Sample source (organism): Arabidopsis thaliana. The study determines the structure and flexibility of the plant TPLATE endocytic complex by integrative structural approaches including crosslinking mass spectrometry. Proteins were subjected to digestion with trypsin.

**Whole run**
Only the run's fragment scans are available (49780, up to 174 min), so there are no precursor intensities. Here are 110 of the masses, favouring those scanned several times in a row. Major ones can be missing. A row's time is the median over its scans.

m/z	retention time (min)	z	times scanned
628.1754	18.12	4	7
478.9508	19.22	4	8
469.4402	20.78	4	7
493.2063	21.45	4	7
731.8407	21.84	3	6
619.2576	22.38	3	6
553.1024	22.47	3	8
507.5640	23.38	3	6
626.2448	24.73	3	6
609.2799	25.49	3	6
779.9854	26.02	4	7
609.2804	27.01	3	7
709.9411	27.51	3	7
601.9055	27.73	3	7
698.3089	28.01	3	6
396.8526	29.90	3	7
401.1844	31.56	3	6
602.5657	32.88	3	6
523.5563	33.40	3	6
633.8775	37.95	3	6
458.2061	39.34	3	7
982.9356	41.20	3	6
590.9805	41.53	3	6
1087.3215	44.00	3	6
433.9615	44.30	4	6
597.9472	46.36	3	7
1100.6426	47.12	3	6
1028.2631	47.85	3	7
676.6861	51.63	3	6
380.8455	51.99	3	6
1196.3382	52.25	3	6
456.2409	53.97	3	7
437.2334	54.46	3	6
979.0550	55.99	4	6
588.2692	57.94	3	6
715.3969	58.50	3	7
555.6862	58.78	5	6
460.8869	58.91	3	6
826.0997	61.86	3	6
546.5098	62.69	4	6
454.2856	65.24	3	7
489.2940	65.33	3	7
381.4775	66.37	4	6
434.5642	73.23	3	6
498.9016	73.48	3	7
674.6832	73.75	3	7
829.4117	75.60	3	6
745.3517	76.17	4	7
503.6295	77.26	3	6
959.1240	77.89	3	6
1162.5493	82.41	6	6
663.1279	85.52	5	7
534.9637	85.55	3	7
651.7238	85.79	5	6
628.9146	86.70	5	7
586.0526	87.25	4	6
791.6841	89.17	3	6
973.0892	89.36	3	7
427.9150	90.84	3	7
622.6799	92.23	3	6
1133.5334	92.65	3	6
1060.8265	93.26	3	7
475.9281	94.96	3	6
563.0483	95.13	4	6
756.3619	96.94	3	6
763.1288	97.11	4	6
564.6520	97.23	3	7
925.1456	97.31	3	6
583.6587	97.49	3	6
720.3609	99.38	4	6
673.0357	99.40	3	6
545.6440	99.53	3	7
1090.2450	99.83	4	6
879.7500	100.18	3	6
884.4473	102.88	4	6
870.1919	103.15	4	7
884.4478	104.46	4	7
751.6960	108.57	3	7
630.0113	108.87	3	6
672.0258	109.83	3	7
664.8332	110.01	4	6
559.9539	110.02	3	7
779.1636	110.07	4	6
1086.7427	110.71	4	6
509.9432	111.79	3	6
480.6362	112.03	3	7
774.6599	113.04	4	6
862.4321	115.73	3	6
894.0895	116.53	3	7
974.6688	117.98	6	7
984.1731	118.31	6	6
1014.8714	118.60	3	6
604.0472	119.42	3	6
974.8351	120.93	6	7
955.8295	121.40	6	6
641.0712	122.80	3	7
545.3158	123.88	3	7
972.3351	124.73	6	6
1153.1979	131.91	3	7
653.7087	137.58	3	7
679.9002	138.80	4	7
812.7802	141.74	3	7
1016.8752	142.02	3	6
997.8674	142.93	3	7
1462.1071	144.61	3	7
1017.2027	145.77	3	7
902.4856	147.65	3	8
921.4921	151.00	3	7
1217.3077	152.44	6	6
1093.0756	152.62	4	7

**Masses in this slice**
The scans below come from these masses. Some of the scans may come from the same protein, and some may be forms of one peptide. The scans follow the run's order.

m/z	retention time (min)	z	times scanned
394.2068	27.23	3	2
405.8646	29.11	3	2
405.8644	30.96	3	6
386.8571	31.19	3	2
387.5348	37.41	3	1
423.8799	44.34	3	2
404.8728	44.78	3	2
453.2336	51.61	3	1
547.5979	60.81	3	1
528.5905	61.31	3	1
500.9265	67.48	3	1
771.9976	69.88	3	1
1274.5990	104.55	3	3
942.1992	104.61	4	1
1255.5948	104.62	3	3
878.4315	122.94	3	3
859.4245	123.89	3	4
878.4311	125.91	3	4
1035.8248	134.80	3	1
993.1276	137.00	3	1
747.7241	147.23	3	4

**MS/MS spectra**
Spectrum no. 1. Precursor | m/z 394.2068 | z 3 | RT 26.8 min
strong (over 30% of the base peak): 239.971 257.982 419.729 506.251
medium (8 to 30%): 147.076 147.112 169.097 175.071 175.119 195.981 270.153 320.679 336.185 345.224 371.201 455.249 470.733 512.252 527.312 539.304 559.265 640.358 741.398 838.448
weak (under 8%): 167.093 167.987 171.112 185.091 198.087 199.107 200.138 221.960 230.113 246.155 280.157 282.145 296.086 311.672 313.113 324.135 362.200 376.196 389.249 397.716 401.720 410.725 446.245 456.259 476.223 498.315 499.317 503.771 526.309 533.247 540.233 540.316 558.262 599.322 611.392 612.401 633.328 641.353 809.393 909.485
Peak identities: 147.08 = a2, 169.10 = internal-PA, 171.11 = internal-VA, 175.07 = b2, 175.12 = y1, 185.09 = internal-SP, 199.11 = internal-PT, 246.16 = y2, 270.15 = y4²⁺, 311.67 = y5-H2O²⁺, 320.68 = y5²⁺, 336.19 = y9³⁺, 345.22 = y3, 362.20 = y6-H2O²⁺, 371.20 = y6²⁺, 410.73 = y7-H2O²⁺, 419.73 = y7²⁺, 446.25 = y8-H2O²⁺, 455.25 = y8²⁺, 503.77 = y9²⁺, 539.30 = y4, 640.36 = y5, 741.40 = y6, 838.45 = y7, 909.49 = y8
Potential peptides:
#1 SSPAPTTH[+57.0215]VAR 0.90

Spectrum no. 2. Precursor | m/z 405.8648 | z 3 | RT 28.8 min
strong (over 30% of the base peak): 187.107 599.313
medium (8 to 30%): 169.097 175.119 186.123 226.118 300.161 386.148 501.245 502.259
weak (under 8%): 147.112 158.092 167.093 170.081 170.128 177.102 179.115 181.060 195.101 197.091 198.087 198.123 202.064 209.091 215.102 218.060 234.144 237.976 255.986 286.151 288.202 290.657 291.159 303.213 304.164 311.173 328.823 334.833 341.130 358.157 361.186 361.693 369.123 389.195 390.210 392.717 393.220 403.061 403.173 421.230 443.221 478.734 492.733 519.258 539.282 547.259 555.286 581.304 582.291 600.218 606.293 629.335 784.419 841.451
Peak identities: 158.09 = y1-NH3, 175.12 = y1, 187.11 = a2, 197.09 = b2-H2O, 215.10 = b2, 218.06 = internal-C[+57.0215]G, 286.15 = y2-H2O, 291.16 = y5-H2O²⁺, 300.16 = y5²⁺, 304.16 = y2, 392.72 = y6²⁺, 403.17 = internal-C[+57.0215]GK[+57.0215], 421.23 = y7²⁺, 492.73 = y8-NH3²⁺, 501.25 = y8²⁺, 502.26 = y4, 581.30 = y5-H2O, 582.29 = y5-NH3, 599.31 = y5, 841.45 = y7
Potential peptides:
#1 DVC[+57.0215]GK[+57.0215]PPTER 0.90

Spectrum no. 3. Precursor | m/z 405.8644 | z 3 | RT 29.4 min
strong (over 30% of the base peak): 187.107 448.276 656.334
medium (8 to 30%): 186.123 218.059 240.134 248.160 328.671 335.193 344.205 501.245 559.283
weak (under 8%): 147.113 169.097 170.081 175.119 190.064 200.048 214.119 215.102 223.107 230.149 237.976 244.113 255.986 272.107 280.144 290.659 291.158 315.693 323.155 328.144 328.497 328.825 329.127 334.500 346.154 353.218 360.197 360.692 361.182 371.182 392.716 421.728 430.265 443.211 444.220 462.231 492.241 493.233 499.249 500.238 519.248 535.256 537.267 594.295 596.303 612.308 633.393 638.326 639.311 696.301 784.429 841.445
The same precursor as scan 2. A modification may sit on another residue here, which would move the fragments between the two sites. The peaks in common include that scan's b2, y1, y6²⁺, y7 and y8²⁺.
Peak identities: 175.12 = y1, 186.12 = internal-GK, 187.11 = a2, 190.06 = internal-C[+57.0215]G-CO, 215.10 = b2, 218.06 = internal-C[+57.0215]G, 223.11 = y3-NH3²⁺, 280.14 = y4²⁺, 328.67 = y5²⁺, 334.50 = y8³⁺, 346.15 = internal-C[+57.0215]GK, 361.18 = y2, 392.72 = y6²⁺, 444.22 = y3-H2O, 462.23 = y3, 492.24 = y8-H2O²⁺, 501.25 = y8²⁺, 559.28 = y4, 638.33 = y5-H2O, 639.31 = y5-NH3, 656.33 = y5, 784.43 = y6, 841.45 = y7
Potential peptides:
#1 DVC[+57.0215]GKPPTE[+57.0215]R 0.90

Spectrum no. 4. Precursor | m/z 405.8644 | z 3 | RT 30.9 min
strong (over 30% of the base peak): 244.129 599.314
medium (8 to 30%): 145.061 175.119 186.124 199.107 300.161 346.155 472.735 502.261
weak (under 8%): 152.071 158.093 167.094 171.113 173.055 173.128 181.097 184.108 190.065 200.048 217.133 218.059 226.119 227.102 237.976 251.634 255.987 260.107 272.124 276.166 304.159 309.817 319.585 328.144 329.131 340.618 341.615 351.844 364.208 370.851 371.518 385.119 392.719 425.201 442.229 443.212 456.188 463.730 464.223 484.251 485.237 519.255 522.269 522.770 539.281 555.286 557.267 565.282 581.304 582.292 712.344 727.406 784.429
The same precursor as scan 2, but 2 min later. A modification may sit on another residue here, which would move the fragments between the two sites. Shared peaks include scan 2's y1, y2, y4, y5 and y5²⁺.
Peak identities: 145.06 = a1, 158.09 = y1-NH3, 171.11 = internal-PT-CO, 173.06 = b1, 175.12 = y1, 181.10 = internal-PT-H2O, 186.12 = internal-GK, 190.07 = internal-C[+57.0215]G-CO, 199.11 = internal-PT, 218.06 = internal-C[+57.0215]G, 244.13 = a2, 251.63 = y4²⁺, 260.11 = internal-VC[+57.0215], 272.12 = b2, 300.16 = y5²⁺, 304.16 = y2, 346.16 = internal-C[+57.0215]GK, 364.21 = y6²⁺, 392.72 = y7²⁺, 425.20 = internal-PPTE, 463.73 = y8-H2O²⁺, 464.22 = y8-NH3²⁺, 472.74 = y8²⁺, 484.25 = y4-H2O, 485.24 = y4-NH3, 502.26 = y4, 522.27 = y9²⁺, 522.77 = y9²⁺+i, 581.30 = y5-H2O, 582.29 = y5-NH3, 599.31 = y5, 727.41 = y6, 784.43 = y7
Potential peptides:
#1 [+57.0215]-DVC[+57.0215]GKPPTER 0.80
#2 D[+57.0215]VC[+57.0215]GKPPTER 0.05

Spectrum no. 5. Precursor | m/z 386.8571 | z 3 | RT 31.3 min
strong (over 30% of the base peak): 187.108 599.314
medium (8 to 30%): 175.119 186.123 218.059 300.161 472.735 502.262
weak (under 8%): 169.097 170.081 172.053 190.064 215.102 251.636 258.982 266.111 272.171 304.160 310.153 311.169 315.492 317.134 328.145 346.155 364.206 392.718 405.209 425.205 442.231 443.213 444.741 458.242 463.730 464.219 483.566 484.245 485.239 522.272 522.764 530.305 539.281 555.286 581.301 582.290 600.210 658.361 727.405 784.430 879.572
Against scan 3, this peptide measures about 57.02 Da lighter. The peaks in common include scan 3's b2 and y1. Moved by the same mass, divided by the ion's charge: scan 3's y2 to 304.16, y3 to 405.21, y4 to 502.26, y4²⁺ to 251.64, y5 to 599.31.
Peak identities: 175.12 = y1, 186.12 = internal-GK, 187.11 = a2, 190.06 = internal-C[+57.0215]G-CO, 215.10 = b2, 218.06 = internal-C[+57.0215]G, 251.64 = y4²⁺, 300.16 = y5²⁺, 304.16 = y2, 315.49 = y8³⁺, 346.16 = internal-C[+57.0215]GK, 364.21 = y6²⁺, 392.72 = y7²⁺, 405.21 = y3, 425.21 = internal-PPTE, 463.73 = y8-H2O²⁺, 464.22 = y8-NH3²⁺, 472.74 = y8²⁺, 485.24 = y4-NH3, 502.26 = y4, 522.27 = y9²⁺, 581.30 = y5-H2O, 582.29 = y5-NH3, 599.31 = y5, 727.41 = y6, 784.43 = y7
Potential peptides:
#1 DVC[+57.0215]GKPPTER 0.99

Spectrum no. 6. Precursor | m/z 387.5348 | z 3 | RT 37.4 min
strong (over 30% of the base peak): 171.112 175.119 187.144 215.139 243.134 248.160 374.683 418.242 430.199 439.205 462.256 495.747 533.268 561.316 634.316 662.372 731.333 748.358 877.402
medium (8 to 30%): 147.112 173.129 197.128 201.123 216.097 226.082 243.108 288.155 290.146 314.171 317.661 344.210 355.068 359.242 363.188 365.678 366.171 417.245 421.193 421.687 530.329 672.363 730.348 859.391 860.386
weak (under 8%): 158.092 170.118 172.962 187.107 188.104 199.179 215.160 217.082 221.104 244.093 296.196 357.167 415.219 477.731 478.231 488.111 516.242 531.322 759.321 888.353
Peak identities: 158.09 = y1-NH3, 171.11 = b2, 175.12 = y1, 188.10 = internal-NT-CO, 215.14 = internal-LE-CO, 216.10 = internal-NT, 217.08 = internal-TD, 226.08 = internal-EN-H2O, 243.13 = internal-LE, 244.09 = internal-EN, 290.15 = y2, 317.66 = y5²⁺, 365.68 = y6-H2O²⁺, 366.17 = y6-NH3²⁺, 374.68 = y6²⁺, 418.24 = y3, 430.20 = y7-H2O²⁺, 439.21 = y7²⁺, 495.75 = y8²⁺, 516.24 = y4-NH3, 533.27 = y4, 634.32 = y5, 730.35 = y6-H2O, 731.33 = y6-NH3, 748.36 = y6, 859.39 = y7-H2O, 877.40 = y7
Potential peptides:
#1 GLLENTDKDR 0.99

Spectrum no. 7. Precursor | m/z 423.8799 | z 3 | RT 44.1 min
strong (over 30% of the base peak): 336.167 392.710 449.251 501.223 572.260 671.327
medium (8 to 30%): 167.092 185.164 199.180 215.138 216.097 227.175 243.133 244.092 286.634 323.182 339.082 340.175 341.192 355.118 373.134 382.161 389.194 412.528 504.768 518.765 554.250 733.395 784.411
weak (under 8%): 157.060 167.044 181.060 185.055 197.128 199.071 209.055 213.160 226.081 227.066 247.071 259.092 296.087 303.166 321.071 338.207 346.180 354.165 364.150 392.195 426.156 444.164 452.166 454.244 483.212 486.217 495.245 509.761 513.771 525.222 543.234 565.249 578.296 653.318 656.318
Peak identities: 185.16 = internal-LV-CO, 199.18 = internal-LL-CO, 213.16 = internal-LV, 215.14 = internal-EL-CO, 216.10 = a2, 226.08 = b2-H2O, 227.07 = b2-NH3, 227.18 = internal-LL, 243.13 = internal-EL, 244.09 = b2, 259.09 = internal-EE, 286.63 = y4²⁺, 323.18 = y2-H2O, 336.17 = y5²⁺, 341.19 = y2, 355.12 = internal-C[+57.0215]H[+57.0215], 373.13 = b3, 392.71 = y6²⁺, 426.16 = internal-AC[+57.0215]H[+57.0215], 449.25 = y7²⁺, 483.21 = y3-H2O, 486.22 = b4, 501.22 = y3, 504.77 = y8-H2O²⁺, 513.77 = y8²⁺, 525.22 = internal-VAC[+57.0215]H[+57.0215], 554.25 = y4-H2O, 572.26 = y4, 578.30 = y9²⁺, 671.33 = y5, 784.41 = y6
Potential peptides:
#1 NEELLVAC[+57.0215]H[+57.0215]K 0.75

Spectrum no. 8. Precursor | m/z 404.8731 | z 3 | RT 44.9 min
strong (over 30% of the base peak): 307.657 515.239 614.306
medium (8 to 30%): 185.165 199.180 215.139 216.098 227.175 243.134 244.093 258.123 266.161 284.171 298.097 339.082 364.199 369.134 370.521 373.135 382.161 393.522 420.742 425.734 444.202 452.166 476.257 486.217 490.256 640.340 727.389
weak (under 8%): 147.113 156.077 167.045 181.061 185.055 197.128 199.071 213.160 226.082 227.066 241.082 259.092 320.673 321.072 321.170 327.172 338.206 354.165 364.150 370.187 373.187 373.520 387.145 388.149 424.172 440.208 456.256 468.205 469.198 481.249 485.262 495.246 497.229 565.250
Peak identities: 147.11 = y1, 185.17 = internal-LV-CO, 199.18 = internal-LL-CO, 213.16 = internal-LV, 215.14 = internal-EL-CO, 216.10 = a2, 226.08 = b2-H2O, 227.07 = b2-NH3, 227.18 = internal-LL, 241.08 = internal-EE-H2O, 243.13 = internal-EL, 244.09 = b2, 258.12 = y4²⁺, 259.09 = internal-EE, 266.16 = y2-H2O, 284.17 = y2, 298.10 = internal-C[+57.0215]H, 307.66 = y5²⁺, 364.20 = y6²⁺, 369.13 = internal-AC[+57.0215]H, 373.14 = b3, 420.74 = y7²⁺, 444.20 = y3, 468.21 = b4-H2O, 476.26 = y8-H2O²⁺, 485.26 = y8²⁺, 486.22 = b4, 497.23 = y4-H2O, 515.24 = y4, 614.31 = y5, 727.39 = y6
Potential peptides:
#1 NEELLVAC[+57.0215]HK 0.99

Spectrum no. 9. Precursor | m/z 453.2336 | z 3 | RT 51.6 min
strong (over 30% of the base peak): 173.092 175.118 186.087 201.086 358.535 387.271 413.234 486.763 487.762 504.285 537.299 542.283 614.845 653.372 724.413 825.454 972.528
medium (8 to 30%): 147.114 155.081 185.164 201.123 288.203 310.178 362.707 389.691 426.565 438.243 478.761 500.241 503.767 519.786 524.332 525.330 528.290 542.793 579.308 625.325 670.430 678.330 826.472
Peak identities: 173.09 = a2, 175.12 = y1, 186.09 = internal-GQ, 201.09 = b2, 288.20 = y2, 362.71 = y6²⁺, 387.27 = y3, 413.23 = y7²⁺, 486.76 = y8²⁺, 524.33 = y4, 542.28 = y9-NH3²⁺, 579.31 = y10²⁺, 653.37 = y5, 724.41 = y6, 825.45 = y7, 972.53 = y8
Potential peptides:
#1 AEGQFTAEHVIR 0.99

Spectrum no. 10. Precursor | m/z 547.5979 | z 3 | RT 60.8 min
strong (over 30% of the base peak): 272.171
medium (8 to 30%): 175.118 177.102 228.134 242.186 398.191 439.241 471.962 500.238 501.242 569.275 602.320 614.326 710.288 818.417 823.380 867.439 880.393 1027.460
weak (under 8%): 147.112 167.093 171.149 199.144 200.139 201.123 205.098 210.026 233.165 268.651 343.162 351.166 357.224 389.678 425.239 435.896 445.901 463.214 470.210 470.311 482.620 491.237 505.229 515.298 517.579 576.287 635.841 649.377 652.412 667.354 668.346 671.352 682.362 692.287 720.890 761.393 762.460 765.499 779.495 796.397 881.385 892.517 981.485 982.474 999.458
Peak identities: 175.12 = y1, 177.10 = internal-GF-CO, 200.14 = internal-LN-CO, 205.10 = internal-GF, 228.13 = internal-LN, 272.17 = y2, 343.16 = internal-LND, 501.24 = y4, 505.23 = b9-H2O²⁺, 614.33 = y5, 710.29 = b6, 761.39 = y6, 818.42 = y7, 823.38 = b7, 880.39 = b8, 1027.46 = b9
Potential peptides:
#1 [+57.0215]-SNEHQGIGFLNDPR 0.45
#2 SNEH[+57.0215]QGIGFLNDPR 0.20
#3 SNE[+57.0215]HQGIGFLNDPR 0.05

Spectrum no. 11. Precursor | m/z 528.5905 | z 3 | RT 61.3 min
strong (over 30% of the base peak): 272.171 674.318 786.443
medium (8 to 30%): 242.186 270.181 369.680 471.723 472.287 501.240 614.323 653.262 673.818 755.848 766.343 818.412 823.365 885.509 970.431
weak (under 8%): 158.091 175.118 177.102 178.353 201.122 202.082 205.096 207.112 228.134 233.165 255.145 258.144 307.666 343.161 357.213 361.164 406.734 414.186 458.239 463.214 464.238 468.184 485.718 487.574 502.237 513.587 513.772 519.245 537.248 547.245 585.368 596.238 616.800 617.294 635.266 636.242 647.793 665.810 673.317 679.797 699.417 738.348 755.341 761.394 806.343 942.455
Peak identities: 158.09 = y1-NH3, 175.12 = y1, 177.10 = internal-GF-CO, 202.08 = b2, 205.10 = internal-GF, 228.13 = internal-LN, 255.15 = y2-NH3, 272.17 = y2, 307.67 = y5²⁺, 343.16 = internal-LND, 468.18 = b4, 485.72 = b9²⁺, 501.24 = y4, 596.24 = b5, 614.32 = y5, 636.24 = b6-NH3, 647.79 = b12-H2O²⁺, 653.26 = b6, 738.35 = a7, 761.39 = y6, 766.34 = b7, 806.34 = b8-NH3, 818.41 = y7, 823.37 = b8, 970.43 = b9
Potential peptides:
#1 SNEHQGIGFLNDPR 0.99

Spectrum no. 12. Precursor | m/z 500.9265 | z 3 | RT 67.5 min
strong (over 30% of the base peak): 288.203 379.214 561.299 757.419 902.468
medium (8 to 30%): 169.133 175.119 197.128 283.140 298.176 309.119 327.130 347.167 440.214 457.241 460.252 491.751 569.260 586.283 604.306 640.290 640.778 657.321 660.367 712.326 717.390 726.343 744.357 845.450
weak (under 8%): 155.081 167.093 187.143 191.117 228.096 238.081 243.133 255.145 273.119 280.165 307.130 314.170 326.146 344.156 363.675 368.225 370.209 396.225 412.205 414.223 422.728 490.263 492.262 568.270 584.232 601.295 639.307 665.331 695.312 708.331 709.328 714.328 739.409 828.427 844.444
Peak identities: 169.13 = internal-PV-CO, 175.12 = y1, 197.13 = internal-PV, 243.13 = internal-LE, 273.12 = b2, 280.17 = internal-PVT-H2O, 298.18 = internal-PVT, 314.17 = internal-ALE, 326.15 = b3-H2O, 327.13 = b3-NH3, 344.16 = b3, 347.17 = y3, 370.21 = y7-H2O²⁺, 379.21 = y7²⁺, 422.73 = y8²⁺, 440.21 = b4-NH3, 457.24 = b4, 460.25 = y4, 561.30 = y5, 568.27 = b5-H2O, 569.26 = b5-NH3, 586.28 = b5, 639.31 = b6-H2O, 640.29 = b6-NH3, 657.32 = b6, 660.37 = y6, 726.34 = b7-H2O, 739.41 = y7-H2O, 744.36 = b7, 757.42 = y7, 844.44 = y8
Potential peptides:
#1 [+57.0215]-QSALEASPVTIGDR 0.65

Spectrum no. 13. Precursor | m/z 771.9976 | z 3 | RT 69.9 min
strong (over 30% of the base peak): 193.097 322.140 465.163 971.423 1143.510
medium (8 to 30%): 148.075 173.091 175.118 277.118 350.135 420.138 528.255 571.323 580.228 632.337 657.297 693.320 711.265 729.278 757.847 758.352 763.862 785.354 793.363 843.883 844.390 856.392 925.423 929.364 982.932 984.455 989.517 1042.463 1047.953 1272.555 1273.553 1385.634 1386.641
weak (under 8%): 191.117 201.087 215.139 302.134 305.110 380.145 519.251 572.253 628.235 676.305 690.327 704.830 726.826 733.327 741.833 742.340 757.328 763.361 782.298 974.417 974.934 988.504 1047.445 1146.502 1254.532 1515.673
Peak identities: 173.09 = internal-TA, 175.12 = y1, 193.10 = a1, 201.09 = internal-AE, 302.13 = internal-TAE, 322.14 = a2, 350.14 = b2, 380.15 = internal-DYT, 465.16 = b3, 528.26 = y4, 572.25 = y10²⁺, 628.24 = b4, 657.30 = y5, 693.32 = y12²⁺, 711.27 = b5-H2O, 729.28 = b5, 757.85 = y13²⁺, 758.35 = y13²⁺+i, 782.30 = b6-H2O, 785.35 = y6, 793.36 = y14²⁺, 843.88 = y15²⁺, 844.39 = y15²⁺+i, 856.39 = y7, 925.42 = y16²⁺, 929.36 = b7, 971.42 = y8, 974.42 = y17-NH3²⁺, 982.93 = y17²⁺, 1042.46 = y9, 1047.45 = y18²⁺, 1047.95 = y18²⁺+i, 1143.51 = y10, 1254.53 = b10-H2O, 1272.56 = y11, 1273.55 = y11+i, 1385.63 = y12, 1386.64 = y12+i
Potential peptides:
#1 [+57.0215]-YEDYTAEIETADAQESHER 0.70
#2 YE[+57.0215]DYTAEIETADAQESHER 0.15

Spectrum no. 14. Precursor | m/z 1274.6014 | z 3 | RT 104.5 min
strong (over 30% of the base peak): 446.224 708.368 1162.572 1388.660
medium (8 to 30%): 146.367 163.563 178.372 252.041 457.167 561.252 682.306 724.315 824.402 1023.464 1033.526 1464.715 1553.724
Peak identities: 446.22 = y4, 561.25 = y5, 708.37 = b6, 724.32 = y6, 1023.46 = y9, 1033.53 = b9, 1162.57 = b10, 1388.66 = b12
Potential peptides:
#1 VVVSH[+57.0215]EPEVEPEPVASIEEEDLDNVAEVYDPSDK 0.20
#2 [+57.0215]-VVVSHEPEVEPEPVASIEEEDLDNVAEVYDPSDK 0.15

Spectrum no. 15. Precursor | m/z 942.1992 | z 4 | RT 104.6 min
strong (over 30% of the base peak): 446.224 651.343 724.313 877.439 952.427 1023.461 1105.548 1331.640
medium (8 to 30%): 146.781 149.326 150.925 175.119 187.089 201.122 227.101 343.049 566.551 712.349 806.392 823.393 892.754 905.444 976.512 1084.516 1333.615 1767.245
Peak identities: 201.12 = internal-SI, 227.10 = internal-EP, 446.22 = y4, 651.34 = b6, 724.31 = y6, 877.44 = b8, 952.43 = y8, 976.51 = b9, 1023.46 = y9, 1084.52 = b20-H2O²⁺, 1105.55 = b10, 1331.64 = b12
Potential peptides:
#1 VVVSHEPEVEPEPVASIEEEDLDNVAEVYDPSDK as its M+1 isotope 0.90

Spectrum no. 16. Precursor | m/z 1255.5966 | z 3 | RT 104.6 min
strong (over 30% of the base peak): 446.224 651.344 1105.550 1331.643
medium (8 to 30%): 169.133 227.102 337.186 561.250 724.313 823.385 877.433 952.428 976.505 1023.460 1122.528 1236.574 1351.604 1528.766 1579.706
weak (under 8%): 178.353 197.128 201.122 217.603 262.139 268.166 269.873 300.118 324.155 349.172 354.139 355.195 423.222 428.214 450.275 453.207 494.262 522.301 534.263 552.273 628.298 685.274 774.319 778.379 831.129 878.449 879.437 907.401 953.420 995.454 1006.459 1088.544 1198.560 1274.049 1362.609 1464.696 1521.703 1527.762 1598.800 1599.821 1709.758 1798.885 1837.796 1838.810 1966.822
Peak identities: 169.13 = internal-PV-CO, 197.13 = internal-PV, 201.12 = internal-SI, 227.10 = internal-EP, 262.14 = y2, 268.17 = internal-PVA, 300.12 = internal-DPS, 324.16 = internal-PEP, 349.17 = y3, 354.14 = internal-SHE, 355.20 = internal-PVAS, 423.22 = internal-PEPV, 428.21 = y4-H2O, 446.22 = y4, 453.21 = internal-VSHE, 494.26 = internal-PEPVA, 522.30 = b5, 561.25 = y5, 651.34 = b6, 724.31 = y6, 823.39 = y7, 877.43 = b8, 952.43 = y8, 976.51 = b9, 1023.46 = y9, 1105.55 = b10, 1122.53 = y10, 1236.57 = y11, 1331.64 = b12, 1351.60 = y12, 1464.70 = y13, 1527.76 = b14, 1528.77 = b14+i, 1579.71 = y14, 1598.80 = b15, 1837.80 = y16, 1838.81 = y16+i, 1966.82 = y17
Potential peptides:
#1 VVVSHEPEVEPEPVASIEEEDLDNVAEVYDPSDK 0.99

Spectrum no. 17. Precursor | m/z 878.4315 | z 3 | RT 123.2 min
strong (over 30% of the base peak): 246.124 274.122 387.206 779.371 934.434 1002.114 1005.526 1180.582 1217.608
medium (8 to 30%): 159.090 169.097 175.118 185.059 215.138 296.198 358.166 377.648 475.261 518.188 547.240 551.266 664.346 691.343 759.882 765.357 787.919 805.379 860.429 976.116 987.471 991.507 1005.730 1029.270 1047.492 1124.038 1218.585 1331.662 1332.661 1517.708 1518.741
Peak identities: 159.09 = Imm-W, 175.12 = y1, 246.12 = a2, 274.12 = b2, 387.21 = b3, 475.26 = y3, 518.19 = internal-C[+57.0215]LDE, 547.24 = b4, 691.34 = y5, 805.38 = y6, 934.43 = y7, 987.47 = y16²⁺, 1047.49 = y8, 1124.04 = y18²⁺, 1180.58 = y19²⁺, 1217.61 = y10, 1331.66 = y11, 1332.66 = y11+i, 1517.71 = y12
Potential peptides:
#1 IC[+57.0215]LC[+57.0215]LDEIVWNGLLENTDKD[+57.0215]R 0.40
#2 IC[+57.0215]LC[+57.0215]LDEIVWNGLLENTDK[+57.0215]DR 0.35

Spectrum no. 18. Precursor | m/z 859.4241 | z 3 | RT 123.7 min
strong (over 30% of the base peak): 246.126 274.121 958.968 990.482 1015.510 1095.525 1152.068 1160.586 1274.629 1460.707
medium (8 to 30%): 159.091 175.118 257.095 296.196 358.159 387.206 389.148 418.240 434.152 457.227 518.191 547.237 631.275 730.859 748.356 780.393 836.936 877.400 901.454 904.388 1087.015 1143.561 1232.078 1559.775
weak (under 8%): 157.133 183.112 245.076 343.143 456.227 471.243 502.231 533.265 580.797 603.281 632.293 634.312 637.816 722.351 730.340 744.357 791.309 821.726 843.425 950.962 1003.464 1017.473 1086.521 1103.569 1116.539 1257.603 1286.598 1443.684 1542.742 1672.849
Against scan 6, this peptide measures about 1415.67 Da heavier. Shared peaks include that scan's y1, y3, y4, y5, y6 and y7.
Peak identities: 159.09 = Imm-W, 175.12 = y1, 245.08 = internal-DE, 246.13 = a2, 274.12 = b2, 358.16 = internal-LDE, 387.21 = b3, 389.15 = internal-C[+57.0215]LD, 418.24 = y3, 434.15 = internal-C[+57.0215]LC[+57.0215], 457.23 = internal-DEIV, 471.24 = internal-LDEI, 502.23 = internal-LC[+57.0215]LD, 518.19 = internal-C[+57.0215]LDE, 533.27 = y4, 547.24 = b4, 580.80 = y10²⁺, 634.31 = y5, 637.82 = y11²⁺, 722.35 = y12-NH3²⁺, 730.34 = y6-H2O, 730.86 = y12²⁺, 748.36 = y6, 780.39 = y13²⁺, 821.73 = y20³⁺, 836.94 = y14²⁺, 877.40 = y7, 901.45 = y15²⁺, 904.39 = b7, 958.97 = y16²⁺, 990.48 = y8, 1015.51 = y17²⁺, 1017.47 = b8, 1087.02 = y18-NH3²⁺, 1095.53 = y18²⁺, 1103.57 = y9, 1116.54 = b9, 1143.56 = y10-NH3, 1152.07 = y19²⁺, 1160.59 = y10, 1232.08 = y20²⁺, 1257.60 = y11-NH3, 1274.63 = y11, 1443.68 = y12-NH3, 1460.71 = y12, 1542.74 = y13-NH3, 1559.78 = y13, 1672.85 = y14
Potential peptides:
#1 IC[+57.0215]LC[+57.0215]LDEIVWNGLLENTDKDR 0.99

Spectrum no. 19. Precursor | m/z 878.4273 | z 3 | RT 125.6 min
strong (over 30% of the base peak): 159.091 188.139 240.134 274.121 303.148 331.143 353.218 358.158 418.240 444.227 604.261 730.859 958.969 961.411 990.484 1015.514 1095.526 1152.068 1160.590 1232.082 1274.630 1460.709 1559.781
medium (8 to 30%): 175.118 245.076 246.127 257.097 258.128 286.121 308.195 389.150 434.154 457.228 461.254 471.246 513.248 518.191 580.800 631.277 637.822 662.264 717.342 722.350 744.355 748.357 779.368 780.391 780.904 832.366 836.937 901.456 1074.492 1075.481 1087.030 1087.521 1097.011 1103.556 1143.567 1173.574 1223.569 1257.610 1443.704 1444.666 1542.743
Against scan 18, the neutral mass is about 57.01 Da heavier. The peaks in common include that scan's y13²⁺, y14²⁺, y15²⁺, y16²⁺, y17²⁺, y18²⁺, y19²⁺ and y20²⁺. Shifted by that mass: scan 18's b3 to 444.23, b4 to 604.26, b7 to 961.41, b8 to 1074.49, b9 to 1173.57.
Peak identities: 159.09 = Imm-W, 175.12 = y1, 245.08 = internal-DE, 246.13 = internal-C[+57.0215]L-CO, 274.12 = internal-C[+57.0215]L, 303.15 = a2, 331.14 = b2, 358.16 = internal-LDE, 389.15 = internal-C[+57.0215]LD, 418.24 = y3, 434.15 = internal-C[+57.0215]LC[+57.0215], 444.23 = b3, 457.23 = internal-DEIV, 471.25 = internal-LDEI, 518.19 = internal-C[+57.0215]LDE, 580.80 = y10²⁺, 604.26 = b4, 637.82 = y11²⁺, 717.34 = b5, 722.35 = y12-NH3²⁺, 730.86 = y12²⁺, 748.36 = y6, 780.39 = y13²⁺, 832.37 = b6, 836.94 = y14²⁺, 901.46 = y15²⁺, 958.97 = y16²⁺, 961.41 = b7, 990.48 = y8, 1015.51 = y17²⁺, 1074.49 = b8, 1095.53 = y18²⁺, 1143.57 = y10-NH3, 1152.07 = y19²⁺, 1160.59 = y10, 1173.57 = b9, 1223.57 = y20-NH3²⁺, 1232.08 = y20²⁺, 1257.61 = y11-NH3, 1274.63 = y11, 1460.71 = y12, 1542.74 = y13-NH3, 1559.78 = y13
Potential peptides:
#1 [+57.0215]-IC[+57.0215]LC[+57.0215]LDEIVWNGLLENTDKDR 0.65

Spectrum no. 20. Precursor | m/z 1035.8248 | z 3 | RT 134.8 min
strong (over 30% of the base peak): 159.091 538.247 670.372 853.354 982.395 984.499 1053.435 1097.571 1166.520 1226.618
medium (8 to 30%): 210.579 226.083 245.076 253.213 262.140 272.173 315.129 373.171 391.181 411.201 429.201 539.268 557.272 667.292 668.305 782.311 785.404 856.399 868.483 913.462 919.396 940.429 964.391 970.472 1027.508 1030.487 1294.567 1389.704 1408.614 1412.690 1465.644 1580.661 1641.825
Peak identities: 159.09 = Imm-W, 245.08 = internal-ED, 262.14 = y2, 315.13 = internal-DQA, 373.17 = y3-H2O, 391.18 = y3, 538.25 = y4, 667.29 = y5, 670.37 = b6, 782.31 = y6, 785.40 = b7, 853.35 = y7, 913.46 = b8, 940.43 = y16²⁺, 964.39 = y8-H2O, 970.47 = b17²⁺, 982.40 = y8, 984.50 = b9, 1053.44 = y9, 1097.57 = b10, 1166.52 = y10, 1226.62 = b11, 1294.57 = y11, 1408.61 = y12, 1412.69 = b12, 1465.64 = y13, 1580.66 = y14
Potential peptides:
#1 KIEDAIDQAIEWLDGNQLAEADEFEDK 0.99

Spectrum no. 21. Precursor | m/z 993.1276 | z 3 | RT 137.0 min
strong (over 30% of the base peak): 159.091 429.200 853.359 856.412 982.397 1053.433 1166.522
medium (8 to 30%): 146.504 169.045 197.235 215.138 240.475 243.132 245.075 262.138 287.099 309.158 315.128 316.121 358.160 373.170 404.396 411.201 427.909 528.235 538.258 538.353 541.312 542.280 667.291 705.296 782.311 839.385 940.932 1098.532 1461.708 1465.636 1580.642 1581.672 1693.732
Relative to scan 20, the neutral mass is about 128.09 Da lighter. Shared peaks include that scan's y5, y6, y7, y8, y9, y10, y13 and y14. Moved by the same mass: that scan's b6 to 542.28 (b5 here), b9 to 856.41 (b8 here), b11 to 1098.53 (b10 here).
Peak identities: 159.09 = Imm-W, 215.14 = a2, 243.13 = b2, 245.08 = internal-ED, 262.14 = y2, 287.10 = internal-DGN, 315.13 = internal-DQA, 358.16 = b3, 373.17 = y3-H2O, 429.20 = b4, 538.26 = y4, 542.28 = b5, 667.29 = y5, 782.31 = y6, 839.39 = b8-NH3, 853.36 = y7, 856.41 = b8, 982.40 = y8, 1053.43 = y9, 1098.53 = b10, 1166.52 = y10, 1465.64 = y13, 1580.64 = y14, 1693.73 = y15
Potential peptides:
#1 IEDAIDQAIEWLDGNQLAEADEFEDK 0.99

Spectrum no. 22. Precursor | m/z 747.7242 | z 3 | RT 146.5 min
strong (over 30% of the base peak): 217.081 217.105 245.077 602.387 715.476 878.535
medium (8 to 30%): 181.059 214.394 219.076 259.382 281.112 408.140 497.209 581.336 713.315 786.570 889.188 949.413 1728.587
Peak identities: 217.08 = a2, 245.08 = b2, 408.14 = b3, 602.39 = y6, 715.48 = y7, 878.54 = y8, 949.41 = b8
Potential peptides:
#1 DEYDELALAETIYIITAAVK 0.90

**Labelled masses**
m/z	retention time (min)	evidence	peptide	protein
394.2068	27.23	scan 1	SSPAPTTH[+57.0215]VAR	NTF2
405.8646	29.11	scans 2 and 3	DVC[+57.0215]GK[+57.0215]PPTER	Coatomer subunit zeta (A0A7G2DVM6)
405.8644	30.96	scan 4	[+57.0215]-DVC[+57.0215]GKPPTER (site uncertain)	Coatomer subunit zeta (A0A7G2DVM6)
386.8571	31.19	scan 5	DVC[+57.0215]GKPPTER	Coatomer subunit zeta (A0A7G2DVM6)
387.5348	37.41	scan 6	GLLENTDKDR	Coatomer subunit zeta (A0A7G2DVM6)
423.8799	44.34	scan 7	NEELLVAC[+57.0215]H[+57.0215]K (uncertain)	Coatomer subunit zeta (A0A7G2DVM6), if the peptide is right
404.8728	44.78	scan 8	NEELLVAC[+57.0215]HK	Coatomer subunit zeta (A0A7G2DVM6)
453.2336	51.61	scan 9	AEGQFTAEHVIR	HEN2
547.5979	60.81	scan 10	[+57.0215]-SNEHQGIGFLNDPR (only a guess)	UPF1, if the peptide is right
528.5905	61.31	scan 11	SNEHQGIGFLNDPR	UPF1
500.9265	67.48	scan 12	[+57.0215]-QSALEASPVTIGDR (uncertain)	NTF2, if the peptide is right
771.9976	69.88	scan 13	[+57.0215]-YEDYTAEIETADAQESHER (site uncertain)	NTF2
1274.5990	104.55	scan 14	VVVSH[+57.0215]EPEVEPEPVASIEEEDLDNVAEVYDPSDK (only a guess)	NTF2, if the peptide is right
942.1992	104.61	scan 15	VVVSHEPEVEPEPVASIEEEDLDNVAEVYDPSDK as its M+1 isotope	NTF2
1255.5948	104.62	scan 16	VVVSHEPEVEPEPVASIEEEDLDNVAEVYDPSDK	NTF2
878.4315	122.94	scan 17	IC[+57.0215]LC[+57.0215]LDEIVWNGLLENTDKD[+57.0215]R (only a guess)	Coatomer subunit zeta (A0A7G2DVM6), if the peptide is right
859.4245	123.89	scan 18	IC[+57.0215]LC[+57.0215]LDEIVWNGLLENTDKDR	Coatomer subunit zeta (A0A7G2DVM6)
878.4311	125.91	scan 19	[+57.0215]-IC[+57.0215]LC[+57.0215]LDEIVWNGLLENTDKDR (uncertain)	Coatomer subunit zeta (A0A7G2DVM6), if the peptide is right
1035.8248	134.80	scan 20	KIEDAIDQAIEWLDGNQLAEADEFEDK	HSP70-4
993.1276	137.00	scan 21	IEDAIDQAIEWLDGNQLAEADEFEDK	HSP70-4
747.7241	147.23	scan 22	DEYDELALAETIYIITAAVK	Coatomer subunit zeta (A0A7G2DVM6)

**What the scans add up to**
- Scans 1, 13, 15 and 16: 3 peptides of Nuclear transport factor 2 (NTF2, Q9FME2). These scans cover residues 71-89, 162-195 and 239-249 of its 460 residues. Scans 12 and 14 may belong here too.
- Scans 2, 3, 4, 5, 6, 8, 18 and 22: 5 peptides of Coatomer subunit zeta (AT9943_LOCUS1327, A0A7G2DVM6). These scans cover residues 86-95, 115-144 and 153-173 of its 186 residues. Scans 7, 17 and 19 may belong here too.
- Scans 20 and 21: 2 peptides of Heat shock 70 kDa protein 4 (HSP70-4, Q9LHA8). These scans cover residues 575-601 of its 650 residues.